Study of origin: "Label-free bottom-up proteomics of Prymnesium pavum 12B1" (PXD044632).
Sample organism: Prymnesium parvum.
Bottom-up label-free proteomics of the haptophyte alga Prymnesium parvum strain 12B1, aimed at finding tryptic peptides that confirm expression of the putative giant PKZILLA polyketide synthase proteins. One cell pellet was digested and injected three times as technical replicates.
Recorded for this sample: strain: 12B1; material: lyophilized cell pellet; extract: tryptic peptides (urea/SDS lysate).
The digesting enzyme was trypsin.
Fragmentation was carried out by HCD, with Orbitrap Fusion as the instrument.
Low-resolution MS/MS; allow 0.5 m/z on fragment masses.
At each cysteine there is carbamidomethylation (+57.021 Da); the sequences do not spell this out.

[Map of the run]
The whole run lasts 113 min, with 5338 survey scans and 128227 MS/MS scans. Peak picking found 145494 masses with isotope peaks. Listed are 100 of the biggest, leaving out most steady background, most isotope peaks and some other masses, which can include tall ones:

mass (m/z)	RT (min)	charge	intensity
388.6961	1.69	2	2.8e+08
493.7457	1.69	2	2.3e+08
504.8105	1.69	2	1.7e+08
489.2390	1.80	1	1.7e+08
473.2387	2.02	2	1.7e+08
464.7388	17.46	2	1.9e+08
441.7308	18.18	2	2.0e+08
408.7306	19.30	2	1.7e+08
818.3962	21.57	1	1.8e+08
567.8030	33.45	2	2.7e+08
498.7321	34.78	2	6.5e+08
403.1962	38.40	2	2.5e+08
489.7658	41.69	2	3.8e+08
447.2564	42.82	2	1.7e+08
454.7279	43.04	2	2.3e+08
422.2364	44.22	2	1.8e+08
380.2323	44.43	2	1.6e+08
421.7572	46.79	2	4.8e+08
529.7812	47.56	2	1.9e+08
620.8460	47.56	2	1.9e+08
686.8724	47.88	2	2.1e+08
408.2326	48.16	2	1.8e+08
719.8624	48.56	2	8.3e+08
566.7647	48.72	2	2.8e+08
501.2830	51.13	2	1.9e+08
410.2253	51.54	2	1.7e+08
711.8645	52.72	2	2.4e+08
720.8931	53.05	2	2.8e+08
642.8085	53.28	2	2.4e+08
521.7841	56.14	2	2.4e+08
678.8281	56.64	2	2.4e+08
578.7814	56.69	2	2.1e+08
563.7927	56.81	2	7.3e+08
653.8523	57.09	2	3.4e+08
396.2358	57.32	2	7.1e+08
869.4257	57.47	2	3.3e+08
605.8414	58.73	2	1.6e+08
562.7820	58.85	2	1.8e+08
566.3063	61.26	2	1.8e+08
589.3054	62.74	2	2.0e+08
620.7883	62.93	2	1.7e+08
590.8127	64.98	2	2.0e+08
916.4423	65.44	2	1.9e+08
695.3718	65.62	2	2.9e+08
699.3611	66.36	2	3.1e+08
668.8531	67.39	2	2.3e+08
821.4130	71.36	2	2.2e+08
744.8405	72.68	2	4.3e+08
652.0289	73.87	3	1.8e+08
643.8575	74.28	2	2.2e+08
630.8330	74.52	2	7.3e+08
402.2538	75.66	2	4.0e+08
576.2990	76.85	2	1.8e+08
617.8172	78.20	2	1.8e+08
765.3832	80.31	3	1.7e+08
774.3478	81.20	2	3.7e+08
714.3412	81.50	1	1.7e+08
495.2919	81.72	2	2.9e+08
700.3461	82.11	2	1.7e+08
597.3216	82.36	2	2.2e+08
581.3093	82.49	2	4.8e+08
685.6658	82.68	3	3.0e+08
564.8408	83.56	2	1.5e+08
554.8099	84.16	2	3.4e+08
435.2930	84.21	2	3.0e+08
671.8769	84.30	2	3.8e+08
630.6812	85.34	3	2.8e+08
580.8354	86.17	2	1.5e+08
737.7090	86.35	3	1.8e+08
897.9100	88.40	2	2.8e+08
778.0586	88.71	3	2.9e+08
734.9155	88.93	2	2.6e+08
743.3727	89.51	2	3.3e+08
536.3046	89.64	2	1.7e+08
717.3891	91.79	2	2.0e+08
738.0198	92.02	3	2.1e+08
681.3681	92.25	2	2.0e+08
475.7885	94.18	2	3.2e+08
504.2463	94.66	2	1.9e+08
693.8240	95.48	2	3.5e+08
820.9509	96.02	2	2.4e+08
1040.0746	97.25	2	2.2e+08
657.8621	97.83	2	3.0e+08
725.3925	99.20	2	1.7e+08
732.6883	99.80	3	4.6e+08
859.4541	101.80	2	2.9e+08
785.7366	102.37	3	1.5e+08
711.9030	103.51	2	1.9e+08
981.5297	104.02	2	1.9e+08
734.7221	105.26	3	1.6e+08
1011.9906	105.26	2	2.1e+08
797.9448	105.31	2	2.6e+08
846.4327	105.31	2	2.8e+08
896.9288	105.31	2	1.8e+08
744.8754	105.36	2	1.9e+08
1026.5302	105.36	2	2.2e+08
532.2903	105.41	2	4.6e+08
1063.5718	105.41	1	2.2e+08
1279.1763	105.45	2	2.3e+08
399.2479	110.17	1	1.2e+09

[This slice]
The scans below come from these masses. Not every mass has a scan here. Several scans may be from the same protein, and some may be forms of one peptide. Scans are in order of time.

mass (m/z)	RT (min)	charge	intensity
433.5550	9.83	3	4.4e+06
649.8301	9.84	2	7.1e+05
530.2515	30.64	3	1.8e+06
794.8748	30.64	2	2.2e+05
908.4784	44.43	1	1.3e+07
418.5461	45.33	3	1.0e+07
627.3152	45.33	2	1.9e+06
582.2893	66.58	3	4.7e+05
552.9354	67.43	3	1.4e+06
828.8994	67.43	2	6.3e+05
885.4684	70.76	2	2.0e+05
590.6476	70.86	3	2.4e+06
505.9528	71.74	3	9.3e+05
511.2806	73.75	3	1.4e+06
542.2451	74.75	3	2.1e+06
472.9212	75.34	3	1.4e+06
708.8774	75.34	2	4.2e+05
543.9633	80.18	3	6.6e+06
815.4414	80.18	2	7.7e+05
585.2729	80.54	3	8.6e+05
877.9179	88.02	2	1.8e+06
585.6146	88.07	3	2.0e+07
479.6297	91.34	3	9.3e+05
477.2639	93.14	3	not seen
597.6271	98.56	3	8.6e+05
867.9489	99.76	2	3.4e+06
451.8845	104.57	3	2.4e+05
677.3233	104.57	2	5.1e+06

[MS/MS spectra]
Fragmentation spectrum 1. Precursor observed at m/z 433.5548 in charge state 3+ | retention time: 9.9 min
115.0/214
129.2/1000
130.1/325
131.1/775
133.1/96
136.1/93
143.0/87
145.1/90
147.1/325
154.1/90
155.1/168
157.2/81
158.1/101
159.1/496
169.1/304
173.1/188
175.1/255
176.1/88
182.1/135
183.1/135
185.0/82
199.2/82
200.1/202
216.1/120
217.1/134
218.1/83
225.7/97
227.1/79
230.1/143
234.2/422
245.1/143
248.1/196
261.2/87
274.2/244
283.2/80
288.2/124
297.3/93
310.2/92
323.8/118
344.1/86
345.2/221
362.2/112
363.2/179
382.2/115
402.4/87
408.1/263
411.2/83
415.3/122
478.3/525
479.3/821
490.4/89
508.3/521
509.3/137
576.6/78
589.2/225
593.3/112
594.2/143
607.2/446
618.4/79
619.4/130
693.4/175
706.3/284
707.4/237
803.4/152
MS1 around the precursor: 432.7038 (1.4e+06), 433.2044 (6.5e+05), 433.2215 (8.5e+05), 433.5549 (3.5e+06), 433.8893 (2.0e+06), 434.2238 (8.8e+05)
Putative IDs:
#1 QAKPAPVEDESK | 99%
From: Ribosome biogenesis protein NOP53 (AB1Y20_013265, A0AB34IL11)
Fragment ions:
  147.1 y1
  234.2 y2
  363.2 y3
  478.3 y4
  607.2 y5
  706.3 y6
  803.4 y7
  200.1 b2
  593.3 b6
  297.3 b6++
  411.2 b8++
  129.2 y1-H2O
  216.1 y2-H2O
  589.2 y5-H2O
  310.2 b3-H2O
  479.3 b5-NH3
  182.1 b2-H2O or y3++
  402.4 y7++ or b8-H2O++

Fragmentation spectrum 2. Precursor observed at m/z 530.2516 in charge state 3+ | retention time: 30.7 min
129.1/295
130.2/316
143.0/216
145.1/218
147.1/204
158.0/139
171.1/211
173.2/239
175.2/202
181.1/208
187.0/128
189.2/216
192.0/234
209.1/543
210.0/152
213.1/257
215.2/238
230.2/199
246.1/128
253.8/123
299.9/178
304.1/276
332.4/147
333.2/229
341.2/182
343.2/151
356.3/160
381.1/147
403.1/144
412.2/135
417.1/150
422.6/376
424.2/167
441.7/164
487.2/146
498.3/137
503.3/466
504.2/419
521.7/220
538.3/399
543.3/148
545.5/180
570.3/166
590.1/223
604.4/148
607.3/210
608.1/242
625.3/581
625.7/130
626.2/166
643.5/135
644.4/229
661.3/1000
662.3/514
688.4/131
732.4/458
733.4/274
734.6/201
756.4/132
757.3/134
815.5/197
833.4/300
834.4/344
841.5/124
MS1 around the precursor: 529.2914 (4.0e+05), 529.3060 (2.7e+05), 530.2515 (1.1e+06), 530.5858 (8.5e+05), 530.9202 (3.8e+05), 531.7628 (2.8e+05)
Putative IDs:
#1 AHGSANSMTAGTGLSAR | 99%
From: HTH cro/C1-type domain-containing protein (AB1Y20_005775, A0AB34J0D0)
Fragment ions:
  175.2 y1
  246.1 y2
  333.2 y3
  503.3 y5
  604.4 y6
  661.3 y7
  732.4 y8
  833.4 y9
  209.1 b2
  424.2 b5
  538.3 b6
  625.3 b7
  756.4 b8
  158.0 y1-NH3
  607.3 b7-H2O
  181.1 a2
  733.4 y8 iso1

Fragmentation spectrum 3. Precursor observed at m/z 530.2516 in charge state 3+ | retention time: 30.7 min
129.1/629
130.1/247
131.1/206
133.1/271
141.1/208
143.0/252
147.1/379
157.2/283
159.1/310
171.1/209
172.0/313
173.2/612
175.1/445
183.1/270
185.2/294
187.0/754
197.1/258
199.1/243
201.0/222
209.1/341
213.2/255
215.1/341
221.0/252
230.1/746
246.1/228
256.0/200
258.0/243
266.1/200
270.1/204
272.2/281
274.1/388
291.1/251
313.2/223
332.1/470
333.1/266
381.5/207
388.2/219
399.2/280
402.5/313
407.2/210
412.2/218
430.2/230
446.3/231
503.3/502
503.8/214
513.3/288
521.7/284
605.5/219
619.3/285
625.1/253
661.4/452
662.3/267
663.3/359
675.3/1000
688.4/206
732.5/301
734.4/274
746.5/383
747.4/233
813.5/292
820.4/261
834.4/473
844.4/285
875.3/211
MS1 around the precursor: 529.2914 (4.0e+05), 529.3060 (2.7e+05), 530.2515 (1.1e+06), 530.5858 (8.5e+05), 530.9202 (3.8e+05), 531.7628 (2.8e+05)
The same precursor as scan 2 and at about the same time. The peaks in common include scan 2's b2, y1, y2, y5, y7 and y8.
Putative IDs:
#1 AHGSANSMTAGTGLSAR | 99%
From: HTH cro/C1-type domain-containing protein (AB1Y20_005775, A0AB34J0D0)
Fragment ions:
  175.1 y1
  246.1 y2
  446.3 y4
  503.3 y5
  661.4 y7
  732.5 y8
  209.1 b2
  266.1 b3
  313.2 b7++
  157.2 y1-H2O

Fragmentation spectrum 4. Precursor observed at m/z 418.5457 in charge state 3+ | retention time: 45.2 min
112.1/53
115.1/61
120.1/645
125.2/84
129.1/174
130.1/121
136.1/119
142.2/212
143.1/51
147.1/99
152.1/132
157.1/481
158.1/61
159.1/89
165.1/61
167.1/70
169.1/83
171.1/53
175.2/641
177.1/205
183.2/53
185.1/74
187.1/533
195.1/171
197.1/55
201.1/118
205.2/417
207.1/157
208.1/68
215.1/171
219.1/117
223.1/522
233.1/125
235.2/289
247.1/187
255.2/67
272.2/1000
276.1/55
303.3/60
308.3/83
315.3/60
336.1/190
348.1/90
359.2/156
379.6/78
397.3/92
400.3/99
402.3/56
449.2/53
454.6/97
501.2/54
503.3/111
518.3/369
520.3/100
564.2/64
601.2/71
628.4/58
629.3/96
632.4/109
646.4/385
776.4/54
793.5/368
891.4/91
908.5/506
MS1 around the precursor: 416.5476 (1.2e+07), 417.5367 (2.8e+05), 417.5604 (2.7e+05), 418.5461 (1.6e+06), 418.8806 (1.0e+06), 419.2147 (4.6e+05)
Putative IDs:
#1 LTMDFQTNKR | 99%
From: 40S ribosomal protein S17 (AB1Y20_008200, A0AB34IVW9)
Fragment ions:
  175.2 y1
  303.3 y2
  518.3 y4
  646.4 y5
  793.5 y6
  397.3 y6++
  908.5 y7
  520.3 y8++
  215.1 b2
  157.1 y1-H2O
  400.3 y3-NH3
  628.4 y5-H2O
  776.4 y6-NH3
  891.4 y7-NH3
  197.1 b2-H2O
  187.1 a2
  120.1 imm(F)

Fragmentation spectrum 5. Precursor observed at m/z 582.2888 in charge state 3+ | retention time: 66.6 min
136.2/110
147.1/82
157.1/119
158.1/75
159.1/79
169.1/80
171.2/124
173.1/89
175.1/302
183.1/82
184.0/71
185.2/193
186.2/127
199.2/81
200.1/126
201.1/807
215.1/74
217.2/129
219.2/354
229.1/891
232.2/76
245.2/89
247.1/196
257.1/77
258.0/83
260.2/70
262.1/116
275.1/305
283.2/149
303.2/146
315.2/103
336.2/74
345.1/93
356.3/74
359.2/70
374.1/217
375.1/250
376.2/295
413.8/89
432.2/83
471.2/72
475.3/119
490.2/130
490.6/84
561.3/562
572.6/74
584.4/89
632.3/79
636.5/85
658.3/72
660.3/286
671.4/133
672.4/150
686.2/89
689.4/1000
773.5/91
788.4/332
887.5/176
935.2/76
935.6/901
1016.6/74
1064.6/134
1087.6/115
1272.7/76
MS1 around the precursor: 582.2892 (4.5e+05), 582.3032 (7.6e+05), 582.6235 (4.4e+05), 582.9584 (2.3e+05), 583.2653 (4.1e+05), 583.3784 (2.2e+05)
Putative IDs:
#1 NCVVGQAENIVEEKR | 99%
From: Importin N-terminal domain-containing protein (AB1Y20_006928, A0AB34IZT8)
Fragment ions:
  175.1 y1
  303.2 y2
  432.2 y3
  561.3 y4
  660.3 y5
  773.5 y6
  887.5 y7
  1016.6 y8
  1087.6 y9
  1272.7 y11
  686.2 y12++
  275.1 b2
  374.1 b3
  658.3 b6
  157.1 y1-H2O
  257.1 b2-H2O
  258.0 b2-NH3
  247.1 a2

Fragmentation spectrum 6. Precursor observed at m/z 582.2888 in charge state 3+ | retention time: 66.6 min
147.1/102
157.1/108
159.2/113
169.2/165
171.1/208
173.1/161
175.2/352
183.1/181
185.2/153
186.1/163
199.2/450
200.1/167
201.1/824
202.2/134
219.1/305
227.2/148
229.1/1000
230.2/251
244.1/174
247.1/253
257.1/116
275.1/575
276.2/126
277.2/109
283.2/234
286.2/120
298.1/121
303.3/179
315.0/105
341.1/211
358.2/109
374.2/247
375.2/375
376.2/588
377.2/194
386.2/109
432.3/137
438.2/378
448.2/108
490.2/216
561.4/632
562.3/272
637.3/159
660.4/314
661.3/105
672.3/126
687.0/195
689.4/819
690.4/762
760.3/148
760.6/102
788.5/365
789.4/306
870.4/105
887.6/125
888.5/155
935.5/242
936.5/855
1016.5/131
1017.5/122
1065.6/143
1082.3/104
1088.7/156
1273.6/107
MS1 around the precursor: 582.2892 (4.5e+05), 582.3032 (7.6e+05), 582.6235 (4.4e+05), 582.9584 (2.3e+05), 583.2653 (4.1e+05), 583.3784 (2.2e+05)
The same precursor as scan 5 and at about the same time. Recurring here: scan 5's b3, y1, y2, y3, y4, y5, y7 and y8.
Putative IDs:
#1 NCVVGQAENIVEEKR | 99%
From: Importin N-terminal domain-containing protein (AB1Y20_006928, A0AB34IZT8)
Fragment ions:
  175.2 y1
  303.3 y2
  432.3 y3
  561.4 y4
  660.4 y5
  887.6 y7
  1016.5 y8
  275.1 b2
  374.2 b3
  257.1 b2-H2O
  247.1 a2
  562.3 y4 iso1
  661.3 y5 iso1

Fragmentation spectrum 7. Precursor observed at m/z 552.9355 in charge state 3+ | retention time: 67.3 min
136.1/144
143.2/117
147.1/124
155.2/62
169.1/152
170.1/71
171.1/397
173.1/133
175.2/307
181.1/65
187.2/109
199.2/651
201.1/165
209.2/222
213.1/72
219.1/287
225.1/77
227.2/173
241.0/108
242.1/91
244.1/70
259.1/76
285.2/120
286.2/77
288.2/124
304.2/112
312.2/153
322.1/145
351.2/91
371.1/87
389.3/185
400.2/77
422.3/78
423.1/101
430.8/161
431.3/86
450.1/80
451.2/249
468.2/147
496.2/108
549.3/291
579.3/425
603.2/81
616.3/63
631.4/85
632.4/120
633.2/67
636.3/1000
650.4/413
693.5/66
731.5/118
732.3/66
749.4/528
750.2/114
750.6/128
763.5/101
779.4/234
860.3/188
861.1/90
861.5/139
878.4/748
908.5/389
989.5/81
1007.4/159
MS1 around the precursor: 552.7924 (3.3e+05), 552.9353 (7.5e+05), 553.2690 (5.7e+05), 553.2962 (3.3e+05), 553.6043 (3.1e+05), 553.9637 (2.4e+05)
Putative IDs:
#1 HALEQAEELSCTLR | 99%
From: magnesium chelatase (AB1Y20_016567, A0AB34ICV3)
Fragment ions:
  175.2 y1
  288.2 y2
  389.3 y3
  549.3 y4
  636.3 y5
  749.4 y6
  878.4 y7
  1007.4 y8
  209.2 b2
  322.1 b3
  451.2 b4
  579.3 b5
  650.4 b6
  779.4 b7
  908.5 b8
  989.5 y8-H2O
  304.2 b3-H2O
  632.4 b6-H2O
  181.1 a2

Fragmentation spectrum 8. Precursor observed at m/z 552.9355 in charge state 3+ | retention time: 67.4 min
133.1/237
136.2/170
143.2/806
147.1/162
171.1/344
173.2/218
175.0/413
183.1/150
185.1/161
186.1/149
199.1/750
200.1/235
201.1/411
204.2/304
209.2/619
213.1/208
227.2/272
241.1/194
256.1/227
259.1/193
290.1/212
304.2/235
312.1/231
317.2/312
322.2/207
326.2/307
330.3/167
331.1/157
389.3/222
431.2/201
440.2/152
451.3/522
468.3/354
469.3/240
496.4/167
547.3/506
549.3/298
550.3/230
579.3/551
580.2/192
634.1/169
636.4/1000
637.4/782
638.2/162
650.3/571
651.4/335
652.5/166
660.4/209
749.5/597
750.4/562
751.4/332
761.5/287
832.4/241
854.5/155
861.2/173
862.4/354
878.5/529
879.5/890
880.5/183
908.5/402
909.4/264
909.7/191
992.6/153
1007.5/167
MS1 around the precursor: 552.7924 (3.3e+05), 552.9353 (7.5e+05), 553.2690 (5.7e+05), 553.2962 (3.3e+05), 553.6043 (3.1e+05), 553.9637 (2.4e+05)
The same precursor as scan 7 and at about the same time. Shared peaks include that scan's b8, y1, y3, y4, y5, y6, y7 and y8.
Putative IDs:
#1 HALEQAEELSCTLR | 99%
From: magnesium chelatase (AB1Y20_016567, A0AB34ICV3)
Fragment ions:
  175.0 y1
  389.3 y3
  549.3 y4
  636.4 y5
  749.5 y6
  878.5 y7
  440.2 y7++
  1007.5 y8
  209.2 b2
  322.2 b3
  451.3 b4
  579.3 b5
  290.1 b5++
  650.3 b6
  908.5 b8
  304.2 b3-H2O
  547.3 prec-H2O+++
  580.2 b5 iso1
  909.4 b8 iso1

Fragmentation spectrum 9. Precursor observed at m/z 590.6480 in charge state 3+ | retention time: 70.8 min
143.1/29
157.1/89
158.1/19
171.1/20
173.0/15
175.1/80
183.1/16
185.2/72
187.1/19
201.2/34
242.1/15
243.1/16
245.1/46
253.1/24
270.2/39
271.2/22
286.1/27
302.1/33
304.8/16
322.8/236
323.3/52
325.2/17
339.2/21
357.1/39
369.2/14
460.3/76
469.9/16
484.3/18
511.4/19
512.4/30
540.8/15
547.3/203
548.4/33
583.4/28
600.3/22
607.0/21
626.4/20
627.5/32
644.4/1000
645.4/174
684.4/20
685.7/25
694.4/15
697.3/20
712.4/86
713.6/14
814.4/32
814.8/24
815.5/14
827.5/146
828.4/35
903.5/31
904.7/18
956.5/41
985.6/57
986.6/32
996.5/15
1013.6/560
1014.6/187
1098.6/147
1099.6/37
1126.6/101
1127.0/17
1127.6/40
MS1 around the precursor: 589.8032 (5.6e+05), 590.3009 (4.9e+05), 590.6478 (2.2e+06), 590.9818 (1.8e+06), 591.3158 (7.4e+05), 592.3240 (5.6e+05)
Putative IDs:
#1 IRLEAEDEGIPSTAIR | 99%
From: cyclin-dependent kinase (AB1Y20_009205, A0AB34K3X5)
Fragment ions:
  175.1 y1
  460.3 y4
  547.3 y5
  644.4 y6
  322.8 y6++
  512.4 b4
  583.4 b5
  712.4 b6
  827.5 b7
  956.5 b8
  1013.6 b9
  1126.6 b10
  157.1 y1-H2O
  626.4 y6-H2O
  253.1 b2-NH3
  1098.6 a10
  548.4 y5 iso1
  645.4 y6 iso1
  713.6 b6 iso1
  828.4 b7 iso1
  1014.6 b9 iso1

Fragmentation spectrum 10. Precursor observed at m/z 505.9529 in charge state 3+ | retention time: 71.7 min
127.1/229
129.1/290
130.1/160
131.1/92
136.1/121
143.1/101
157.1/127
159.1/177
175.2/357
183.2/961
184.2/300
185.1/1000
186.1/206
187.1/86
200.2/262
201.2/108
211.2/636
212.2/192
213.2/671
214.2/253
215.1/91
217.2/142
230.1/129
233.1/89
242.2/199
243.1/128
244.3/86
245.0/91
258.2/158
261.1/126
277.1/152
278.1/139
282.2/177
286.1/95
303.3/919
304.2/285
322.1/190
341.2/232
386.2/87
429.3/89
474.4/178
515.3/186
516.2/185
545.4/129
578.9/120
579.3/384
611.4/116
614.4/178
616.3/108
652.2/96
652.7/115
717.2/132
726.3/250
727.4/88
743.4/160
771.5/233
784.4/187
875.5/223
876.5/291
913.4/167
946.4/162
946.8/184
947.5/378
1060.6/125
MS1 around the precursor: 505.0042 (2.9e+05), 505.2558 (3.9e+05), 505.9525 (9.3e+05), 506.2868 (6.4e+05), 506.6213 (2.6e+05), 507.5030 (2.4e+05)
Putative IDs:
#1 VLFPLAGTTTPDKR | 99%
From: WW domain-containing protein (AB1Y20_016021, A0AB34K2Q3)
Fragment ions:
  175.2 y1
  303.3 y2
  515.3 y4
  258.2 y4++
  616.3 y5
  875.5 y8
  578.9 y11++
  213.2 b2
  185.1 a2

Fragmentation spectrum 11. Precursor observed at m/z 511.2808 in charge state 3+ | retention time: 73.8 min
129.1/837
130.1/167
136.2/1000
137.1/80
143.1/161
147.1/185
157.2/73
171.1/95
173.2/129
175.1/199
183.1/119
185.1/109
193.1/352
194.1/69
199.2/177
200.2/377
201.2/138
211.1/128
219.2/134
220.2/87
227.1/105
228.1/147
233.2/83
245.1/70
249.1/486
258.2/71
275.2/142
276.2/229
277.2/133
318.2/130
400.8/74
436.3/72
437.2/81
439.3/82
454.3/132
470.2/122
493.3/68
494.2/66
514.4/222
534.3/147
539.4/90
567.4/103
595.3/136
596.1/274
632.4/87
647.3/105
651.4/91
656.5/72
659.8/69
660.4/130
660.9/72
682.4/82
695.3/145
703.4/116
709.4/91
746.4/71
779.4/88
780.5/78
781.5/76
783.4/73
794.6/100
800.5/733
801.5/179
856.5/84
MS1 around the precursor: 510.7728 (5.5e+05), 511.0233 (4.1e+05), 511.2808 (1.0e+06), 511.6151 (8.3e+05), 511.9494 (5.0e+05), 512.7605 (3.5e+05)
Putative IDs: not identified

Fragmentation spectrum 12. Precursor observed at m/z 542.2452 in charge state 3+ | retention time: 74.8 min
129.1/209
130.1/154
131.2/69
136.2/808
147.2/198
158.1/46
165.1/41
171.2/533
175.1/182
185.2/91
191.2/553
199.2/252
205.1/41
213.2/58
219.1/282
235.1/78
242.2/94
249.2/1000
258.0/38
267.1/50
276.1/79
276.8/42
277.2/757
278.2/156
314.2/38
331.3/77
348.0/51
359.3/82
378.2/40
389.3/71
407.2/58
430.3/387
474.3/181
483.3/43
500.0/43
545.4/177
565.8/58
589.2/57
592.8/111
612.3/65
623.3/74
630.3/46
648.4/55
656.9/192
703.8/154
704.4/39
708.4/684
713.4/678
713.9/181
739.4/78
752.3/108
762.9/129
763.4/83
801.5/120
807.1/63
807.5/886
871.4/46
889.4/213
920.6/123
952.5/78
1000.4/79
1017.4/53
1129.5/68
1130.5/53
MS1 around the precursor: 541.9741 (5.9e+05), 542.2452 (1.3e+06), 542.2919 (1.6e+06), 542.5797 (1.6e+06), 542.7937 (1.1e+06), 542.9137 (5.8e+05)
Putative IDs:
#1 FAFEIQHETDEMK | 99%
From: Phospholipase B-like (AB1Y20_003905, A0AB34J7W7)
Fragment ions:
  147.2 y1
  407.2 y3
  623.3 y5
  752.3 y6
  889.4 y7
  1017.4 y8
  565.8 y9++
  630.3 y10++
  703.8 y11++
  739.4 y12++
  219.1 b2
  129.1 y1-H2O
  389.3 y3-H2O
  871.4 y7-H2O
  1000.4 y8-NH3
  191.2 a2

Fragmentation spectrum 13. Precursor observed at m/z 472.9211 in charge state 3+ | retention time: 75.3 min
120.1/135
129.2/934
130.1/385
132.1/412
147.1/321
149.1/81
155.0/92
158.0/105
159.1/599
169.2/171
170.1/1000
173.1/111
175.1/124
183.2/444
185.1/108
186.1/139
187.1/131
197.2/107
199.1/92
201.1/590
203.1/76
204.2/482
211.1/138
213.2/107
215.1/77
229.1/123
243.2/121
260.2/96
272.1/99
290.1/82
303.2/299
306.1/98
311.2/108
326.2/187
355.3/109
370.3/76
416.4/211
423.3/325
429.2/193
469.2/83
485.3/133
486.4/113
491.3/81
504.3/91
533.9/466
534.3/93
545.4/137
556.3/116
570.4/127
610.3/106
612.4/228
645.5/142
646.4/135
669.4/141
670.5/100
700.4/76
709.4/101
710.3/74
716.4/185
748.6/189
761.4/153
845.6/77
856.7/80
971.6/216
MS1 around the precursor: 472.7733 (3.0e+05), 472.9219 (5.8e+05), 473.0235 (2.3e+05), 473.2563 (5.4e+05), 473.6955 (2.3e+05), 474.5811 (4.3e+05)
Putative IDs:
#1 WMKPLDTELVGK | 99%
From: 1-deoxy-D-xylulose-5-phosphate synthase (AB1Y20_016559, A0AB34ID38)
Fragment ions:
  147.1 y1
  204.2 y2
  303.2 y3
  416.4 y4
  545.4 y5
  761.4 y7
  971.6 y9
  272.1 b4++
  129.2 y1-H2O
  290.1 a2
  159.1 imm(W)

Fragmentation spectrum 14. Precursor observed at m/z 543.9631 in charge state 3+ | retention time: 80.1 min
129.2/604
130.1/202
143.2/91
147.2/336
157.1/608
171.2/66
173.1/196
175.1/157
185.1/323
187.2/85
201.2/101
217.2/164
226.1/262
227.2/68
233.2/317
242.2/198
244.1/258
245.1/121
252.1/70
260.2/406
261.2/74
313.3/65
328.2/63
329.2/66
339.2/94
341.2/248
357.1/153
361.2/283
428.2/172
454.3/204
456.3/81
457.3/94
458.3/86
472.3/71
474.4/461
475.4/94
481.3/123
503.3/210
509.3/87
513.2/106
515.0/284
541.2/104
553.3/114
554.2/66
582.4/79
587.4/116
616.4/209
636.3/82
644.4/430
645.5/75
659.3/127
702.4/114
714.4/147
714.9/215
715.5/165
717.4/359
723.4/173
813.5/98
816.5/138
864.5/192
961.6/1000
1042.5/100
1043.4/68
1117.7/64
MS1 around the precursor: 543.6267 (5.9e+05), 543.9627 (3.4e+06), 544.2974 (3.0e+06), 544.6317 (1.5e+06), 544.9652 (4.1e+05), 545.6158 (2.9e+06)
Putative IDs:
#1 SPQDLKPFTINELK | 99%
From: 1-deoxy-D-xylulose-5-phosphate synthase (AB1Y20_016559, A0AB34ID38)
Fragment ions:
  147.2 y1
  260.2 y2
  503.3 y4
  252.1 y4++
  616.4 y5
  717.4 y6
  864.5 y7
  961.6 y8
  481.3 y8++
  659.3 y11++
  723.4 y12++
  515.0 y13+++
  185.1 b2
  313.3 b3
  428.2 b4
  541.2 b5
  457.3 b8++
  129.2 y1-H2O
  242.2 y2-H2O
  472.3 y8-H2O++
  714.4 y12-H2O++
  157.1 a2
  513.2 a5

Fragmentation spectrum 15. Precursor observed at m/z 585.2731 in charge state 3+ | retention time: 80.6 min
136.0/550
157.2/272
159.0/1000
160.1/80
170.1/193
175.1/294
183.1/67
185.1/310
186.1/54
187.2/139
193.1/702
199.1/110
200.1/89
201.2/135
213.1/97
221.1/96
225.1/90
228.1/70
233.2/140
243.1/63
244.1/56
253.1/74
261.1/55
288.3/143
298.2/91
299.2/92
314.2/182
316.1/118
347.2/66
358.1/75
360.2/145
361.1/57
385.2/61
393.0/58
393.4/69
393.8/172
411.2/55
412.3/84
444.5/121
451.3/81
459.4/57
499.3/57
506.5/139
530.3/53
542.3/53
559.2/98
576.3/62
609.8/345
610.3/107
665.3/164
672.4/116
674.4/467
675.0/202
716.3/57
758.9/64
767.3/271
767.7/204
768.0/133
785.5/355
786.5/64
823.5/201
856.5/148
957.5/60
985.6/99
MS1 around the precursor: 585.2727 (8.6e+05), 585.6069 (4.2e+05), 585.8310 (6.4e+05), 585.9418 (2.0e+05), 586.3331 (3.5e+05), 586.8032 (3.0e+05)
Putative IDs:
#1 GYWETSEDNLDRLR | 99%
From: magnesium chelatase (AB1Y20_016567, A0AB34ICV3)
Fragment ions:
  175.1 y1
  288.3 y2
  444.5 y3
  672.4 y5
  393.8 y6++
  451.3 y7++
  609.8 y10++
  674.4 y11++
  767.3 y12++
  221.1 b2
  157.2 y1-H2O
  193.1 a2
  559.2 y4 or y9++
  136.0 imm(Y)
  159.0 imm(W)

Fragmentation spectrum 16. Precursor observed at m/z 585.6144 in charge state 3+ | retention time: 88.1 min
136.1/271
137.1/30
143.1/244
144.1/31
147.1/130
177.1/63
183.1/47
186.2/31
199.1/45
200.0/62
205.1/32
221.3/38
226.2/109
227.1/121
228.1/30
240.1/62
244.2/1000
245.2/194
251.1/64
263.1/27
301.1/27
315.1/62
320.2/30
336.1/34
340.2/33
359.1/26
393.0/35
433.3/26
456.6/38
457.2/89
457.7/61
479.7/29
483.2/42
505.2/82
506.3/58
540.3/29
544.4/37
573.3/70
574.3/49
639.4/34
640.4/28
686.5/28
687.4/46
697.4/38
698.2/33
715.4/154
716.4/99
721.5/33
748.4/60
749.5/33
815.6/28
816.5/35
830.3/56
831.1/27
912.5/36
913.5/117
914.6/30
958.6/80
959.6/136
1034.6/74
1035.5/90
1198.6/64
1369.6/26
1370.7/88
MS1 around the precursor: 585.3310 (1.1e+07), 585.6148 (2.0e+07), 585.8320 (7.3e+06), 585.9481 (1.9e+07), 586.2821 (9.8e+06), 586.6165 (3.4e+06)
Putative IDs:
#1 AAGDYGFDPLGFGKDPK | 99%
From: Uncharacterized protein (AB1Y20_002454, A0AB34JB50)
Fragment ions:
  147.1 y1
  244.2 y2
  359.1 y3
  544.4 y5
  748.4 y7
  958.6 y9
  639.4 y12++
  143.1 b2
  200.0 b3
  315.1 b4
  226.2 y2-H2O
  227.1 y2-NH3
  136.1 imm(Y)
  749.5 y7 iso1

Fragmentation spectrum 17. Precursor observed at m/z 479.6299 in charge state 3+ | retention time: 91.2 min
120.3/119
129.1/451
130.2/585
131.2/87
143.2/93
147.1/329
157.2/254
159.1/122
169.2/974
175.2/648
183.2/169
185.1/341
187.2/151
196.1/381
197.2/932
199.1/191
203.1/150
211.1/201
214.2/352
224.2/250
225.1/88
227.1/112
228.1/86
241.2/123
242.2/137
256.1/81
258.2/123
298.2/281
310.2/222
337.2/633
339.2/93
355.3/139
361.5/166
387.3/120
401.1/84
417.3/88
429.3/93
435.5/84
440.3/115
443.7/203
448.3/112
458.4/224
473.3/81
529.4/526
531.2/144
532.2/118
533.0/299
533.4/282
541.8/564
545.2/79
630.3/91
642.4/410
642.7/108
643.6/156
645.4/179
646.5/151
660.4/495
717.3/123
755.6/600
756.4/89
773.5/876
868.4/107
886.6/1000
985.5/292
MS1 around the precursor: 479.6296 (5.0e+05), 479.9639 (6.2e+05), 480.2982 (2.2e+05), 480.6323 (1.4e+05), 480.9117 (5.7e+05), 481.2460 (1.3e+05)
Putative IDs:
#1 QILPVIIDRLEK | 99%
From: Importin N-terminal domain-containing protein (AB1Y20_006928, A0AB34IZT8)
Fragment ions:
  147.1 y1
  545.2 y4
  660.4 y5
  773.5 y6
  387.3 y6++
  886.6 y7
  443.7 y7++
  985.5 y8
  541.8 y9++
  242.2 b2
  355.3 b3
  129.1 y1-H2O
  258.2 y2-H2O
  642.4 y5-H2O
  533.0 y9-H2O++
  224.2 b2-H2O
  337.2 b3-H2O
  214.2 a2

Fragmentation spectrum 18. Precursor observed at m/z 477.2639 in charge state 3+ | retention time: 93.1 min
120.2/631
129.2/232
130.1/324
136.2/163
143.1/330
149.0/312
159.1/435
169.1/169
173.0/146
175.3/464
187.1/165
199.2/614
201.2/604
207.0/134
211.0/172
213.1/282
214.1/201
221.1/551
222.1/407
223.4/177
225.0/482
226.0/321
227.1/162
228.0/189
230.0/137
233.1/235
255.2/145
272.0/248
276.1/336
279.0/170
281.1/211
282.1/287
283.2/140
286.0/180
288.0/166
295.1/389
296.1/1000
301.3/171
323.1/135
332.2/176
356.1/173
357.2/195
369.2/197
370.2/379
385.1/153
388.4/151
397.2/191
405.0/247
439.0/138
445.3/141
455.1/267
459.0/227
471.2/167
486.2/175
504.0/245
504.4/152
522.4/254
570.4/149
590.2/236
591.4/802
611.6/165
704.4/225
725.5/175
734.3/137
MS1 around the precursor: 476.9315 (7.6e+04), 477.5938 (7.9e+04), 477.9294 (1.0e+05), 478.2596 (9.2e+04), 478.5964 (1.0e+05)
Putative IDs:
#1 LGGIPMGVISVETR with an M+1 precursor | 35%
#2 IVELDRLAAMGGGK | 10%
#3 something unlisted | 55%
Another sequence also explains some of the peaks.
From: Acetyl-CoA carboxylase (AB1Y20_014521, A0AB34IBJ9), if the peptide is right
Fragment ions for the first candidate:
  175.3 y1
  276.1 y2
  405.0 y3
  591.4 y5
  296.1 y5++
  704.4 y6
  228.0 b3
  725.5 b8
  486.2 y4-H2O
  323.1 b4-H2O
  143.1 a2
  471.2 prec-H2O+++

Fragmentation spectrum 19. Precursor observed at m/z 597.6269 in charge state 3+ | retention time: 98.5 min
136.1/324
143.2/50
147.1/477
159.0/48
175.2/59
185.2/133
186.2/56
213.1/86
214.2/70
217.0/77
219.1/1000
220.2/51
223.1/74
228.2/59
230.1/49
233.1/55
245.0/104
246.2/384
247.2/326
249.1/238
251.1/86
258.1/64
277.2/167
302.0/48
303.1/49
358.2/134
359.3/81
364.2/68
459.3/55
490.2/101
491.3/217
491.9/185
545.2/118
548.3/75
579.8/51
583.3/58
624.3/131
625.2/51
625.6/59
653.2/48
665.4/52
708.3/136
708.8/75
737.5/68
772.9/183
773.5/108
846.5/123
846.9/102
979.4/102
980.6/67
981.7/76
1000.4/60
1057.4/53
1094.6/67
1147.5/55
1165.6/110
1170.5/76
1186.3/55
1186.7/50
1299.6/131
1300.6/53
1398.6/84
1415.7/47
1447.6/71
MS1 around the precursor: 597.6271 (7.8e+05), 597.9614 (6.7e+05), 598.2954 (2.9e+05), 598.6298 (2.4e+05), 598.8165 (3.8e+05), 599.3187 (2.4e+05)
Putative IDs:
#1 VFESYADYRDWLVK | 99%
From: magnesium chelatase (AB1Y20_016567, A0AB34ICV3)
Fragment ions:
  147.1 y1
  246.2 y2
  545.2 y4
  979.4 y7
  490.2 y7++
  1094.6 y8
  1165.6 y9
  583.3 y9++
  1415.7 y11
  772.9 y12++
  846.5 y13++
  228.2 y2-H2O
  1398.6 y11-NH3
  358.2 b3-H2O
  219.1 a2
  136.1 imm(Y)
  159.0 imm(W)
  980.6 y7 iso1

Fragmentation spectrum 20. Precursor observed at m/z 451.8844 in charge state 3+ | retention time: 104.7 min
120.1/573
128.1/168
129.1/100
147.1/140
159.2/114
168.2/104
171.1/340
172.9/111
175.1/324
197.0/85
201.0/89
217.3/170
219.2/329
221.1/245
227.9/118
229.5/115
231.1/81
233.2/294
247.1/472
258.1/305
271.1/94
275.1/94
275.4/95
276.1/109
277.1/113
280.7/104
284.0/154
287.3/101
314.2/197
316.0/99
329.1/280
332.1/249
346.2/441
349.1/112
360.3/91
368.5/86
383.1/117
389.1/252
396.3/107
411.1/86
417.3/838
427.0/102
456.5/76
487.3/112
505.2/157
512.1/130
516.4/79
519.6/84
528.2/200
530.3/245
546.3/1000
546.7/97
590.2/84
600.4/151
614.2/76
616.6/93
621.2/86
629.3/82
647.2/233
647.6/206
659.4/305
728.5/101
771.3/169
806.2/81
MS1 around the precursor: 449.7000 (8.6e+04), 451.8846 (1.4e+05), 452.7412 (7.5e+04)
Putative IDs:
#1 DMVTTFLEANGR | 99%
From: magnesium chelatase (AB1Y20_016567, A0AB34ICV3)
Fragment ions:
  175.1 y1
  417.3 y4
  546.3 y5
  659.4 y6
  247.1 b2
  590.2 b11++
  528.2 y5-H2O
  219.2 a2
  346.2 y3 or b3
  505.2 y9++ or b9++
  120.1 imm(F)

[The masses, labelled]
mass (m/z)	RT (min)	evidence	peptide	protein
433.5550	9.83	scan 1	QAKPAPVEDESK	Ribosome biogenesis protein NOP53 (A0AB34IL11)
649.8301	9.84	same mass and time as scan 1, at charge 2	QAKPAPVEDESK	Ribosome biogenesis protein NOP53 (A0AB34IL11)
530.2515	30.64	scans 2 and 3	AHGSANSMTAGTGLSAR	HTH cro/C1-type domain-containing protein (A0AB34J0D0)
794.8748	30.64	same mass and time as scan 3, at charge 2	AHGSANSMTAGTGLSAR	HTH cro/C1-type domain-containing protein (A0AB34J0D0)
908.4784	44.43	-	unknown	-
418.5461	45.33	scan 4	LTMDFQTNKR	40S ribosomal protein S17 (A0AB34IVW9)
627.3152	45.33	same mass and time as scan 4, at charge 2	LTMDFQTNKR	40S ribosomal protein S17 (A0AB34IVW9)
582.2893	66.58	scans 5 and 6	NCVVGQAENIVEEKR	Importin N-terminal domain-containing protein (A0AB34IZT8)
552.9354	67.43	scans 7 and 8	HALEQAEELSCTLR	magnesium chelatase (A0AB34ICV3)
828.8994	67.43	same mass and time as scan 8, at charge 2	HALEQAEELSCTLR	magnesium chelatase (A0AB34ICV3)
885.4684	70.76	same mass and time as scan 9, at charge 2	IRLEAEDEGIPSTAIR	cyclin-dependent kinase (A0AB34K3X5)
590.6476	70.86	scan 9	IRLEAEDEGIPSTAIR	cyclin-dependent kinase (A0AB34K3X5)
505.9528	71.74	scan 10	VLFPLAGTTTPDKR	WW domain-containing protein (A0AB34K2Q3)
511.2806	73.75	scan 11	unknown	-
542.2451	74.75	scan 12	FAFEIQHETDEMK	Phospholipase B-like (A0AB34J7W7)
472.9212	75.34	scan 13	WMKPLDTELVGK	1-deoxy-D-xylulose-5-phosphate synthase (A0AB34ID38)
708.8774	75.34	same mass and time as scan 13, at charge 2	WMKPLDTELVGK	1-deoxy-D-xylulose-5-phosphate synthase (A0AB34ID38)
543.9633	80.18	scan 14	SPQDLKPFTINELK	1-deoxy-D-xylulose-5-phosphate synthase (A0AB34ID38)
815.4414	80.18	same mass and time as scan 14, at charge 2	SPQDLKPFTINELK	1-deoxy-D-xylulose-5-phosphate synthase (A0AB34ID38)
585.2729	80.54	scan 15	GYWETSEDNLDRLR	magnesium chelatase (A0AB34ICV3)
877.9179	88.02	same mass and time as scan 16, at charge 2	AAGDYGFDPLGFGKDPK	Uncharacterized protein (A0AB34JB50)
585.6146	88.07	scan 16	AAGDYGFDPLGFGKDPK	Uncharacterized protein (A0AB34JB50)
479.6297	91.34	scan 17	QILPVIIDRLEK	Importin N-terminal domain-containing protein (A0AB34IZT8)
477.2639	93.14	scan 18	LGGIPMGVISVETR with an M+1 precursor (only a guess)	Acetyl-CoA carboxylase (A0AB34IBJ9), if the peptide is right
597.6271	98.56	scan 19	VFESYADYRDWLVK	magnesium chelatase (A0AB34ICV3)
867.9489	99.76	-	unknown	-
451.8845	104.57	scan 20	DMVTTFLEANGR	magnesium chelatase (A0AB34ICV3)
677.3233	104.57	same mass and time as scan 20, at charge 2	DMVTTFLEANGR	magnesium chelatase (A0AB34ICV3)

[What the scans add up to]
- Scans 5, 6 and 17: 2 peptides of Importin N-terminal domain-containing protein (AB1Y20_006928, A0AB34IZT8). These scans cover residues 63-77 and 558-569 of its 876 residues.
- Scans 7, 8, 15, 19 and 20: 4 peptides of magnesium chelatase (AB1Y20_016567, A0AB34ICV3). These scans cover residues 312-325, 1146-1159 and 1363-1388 of its 1401 residues.
- Scans 13 and 14: 2 peptides of 1-deoxy-D-xylulose-5-phosphate synthase (AB1Y20_016559, A0AB34ID38). These scans cover residues 75-88 and 632-643 of its 738 residues.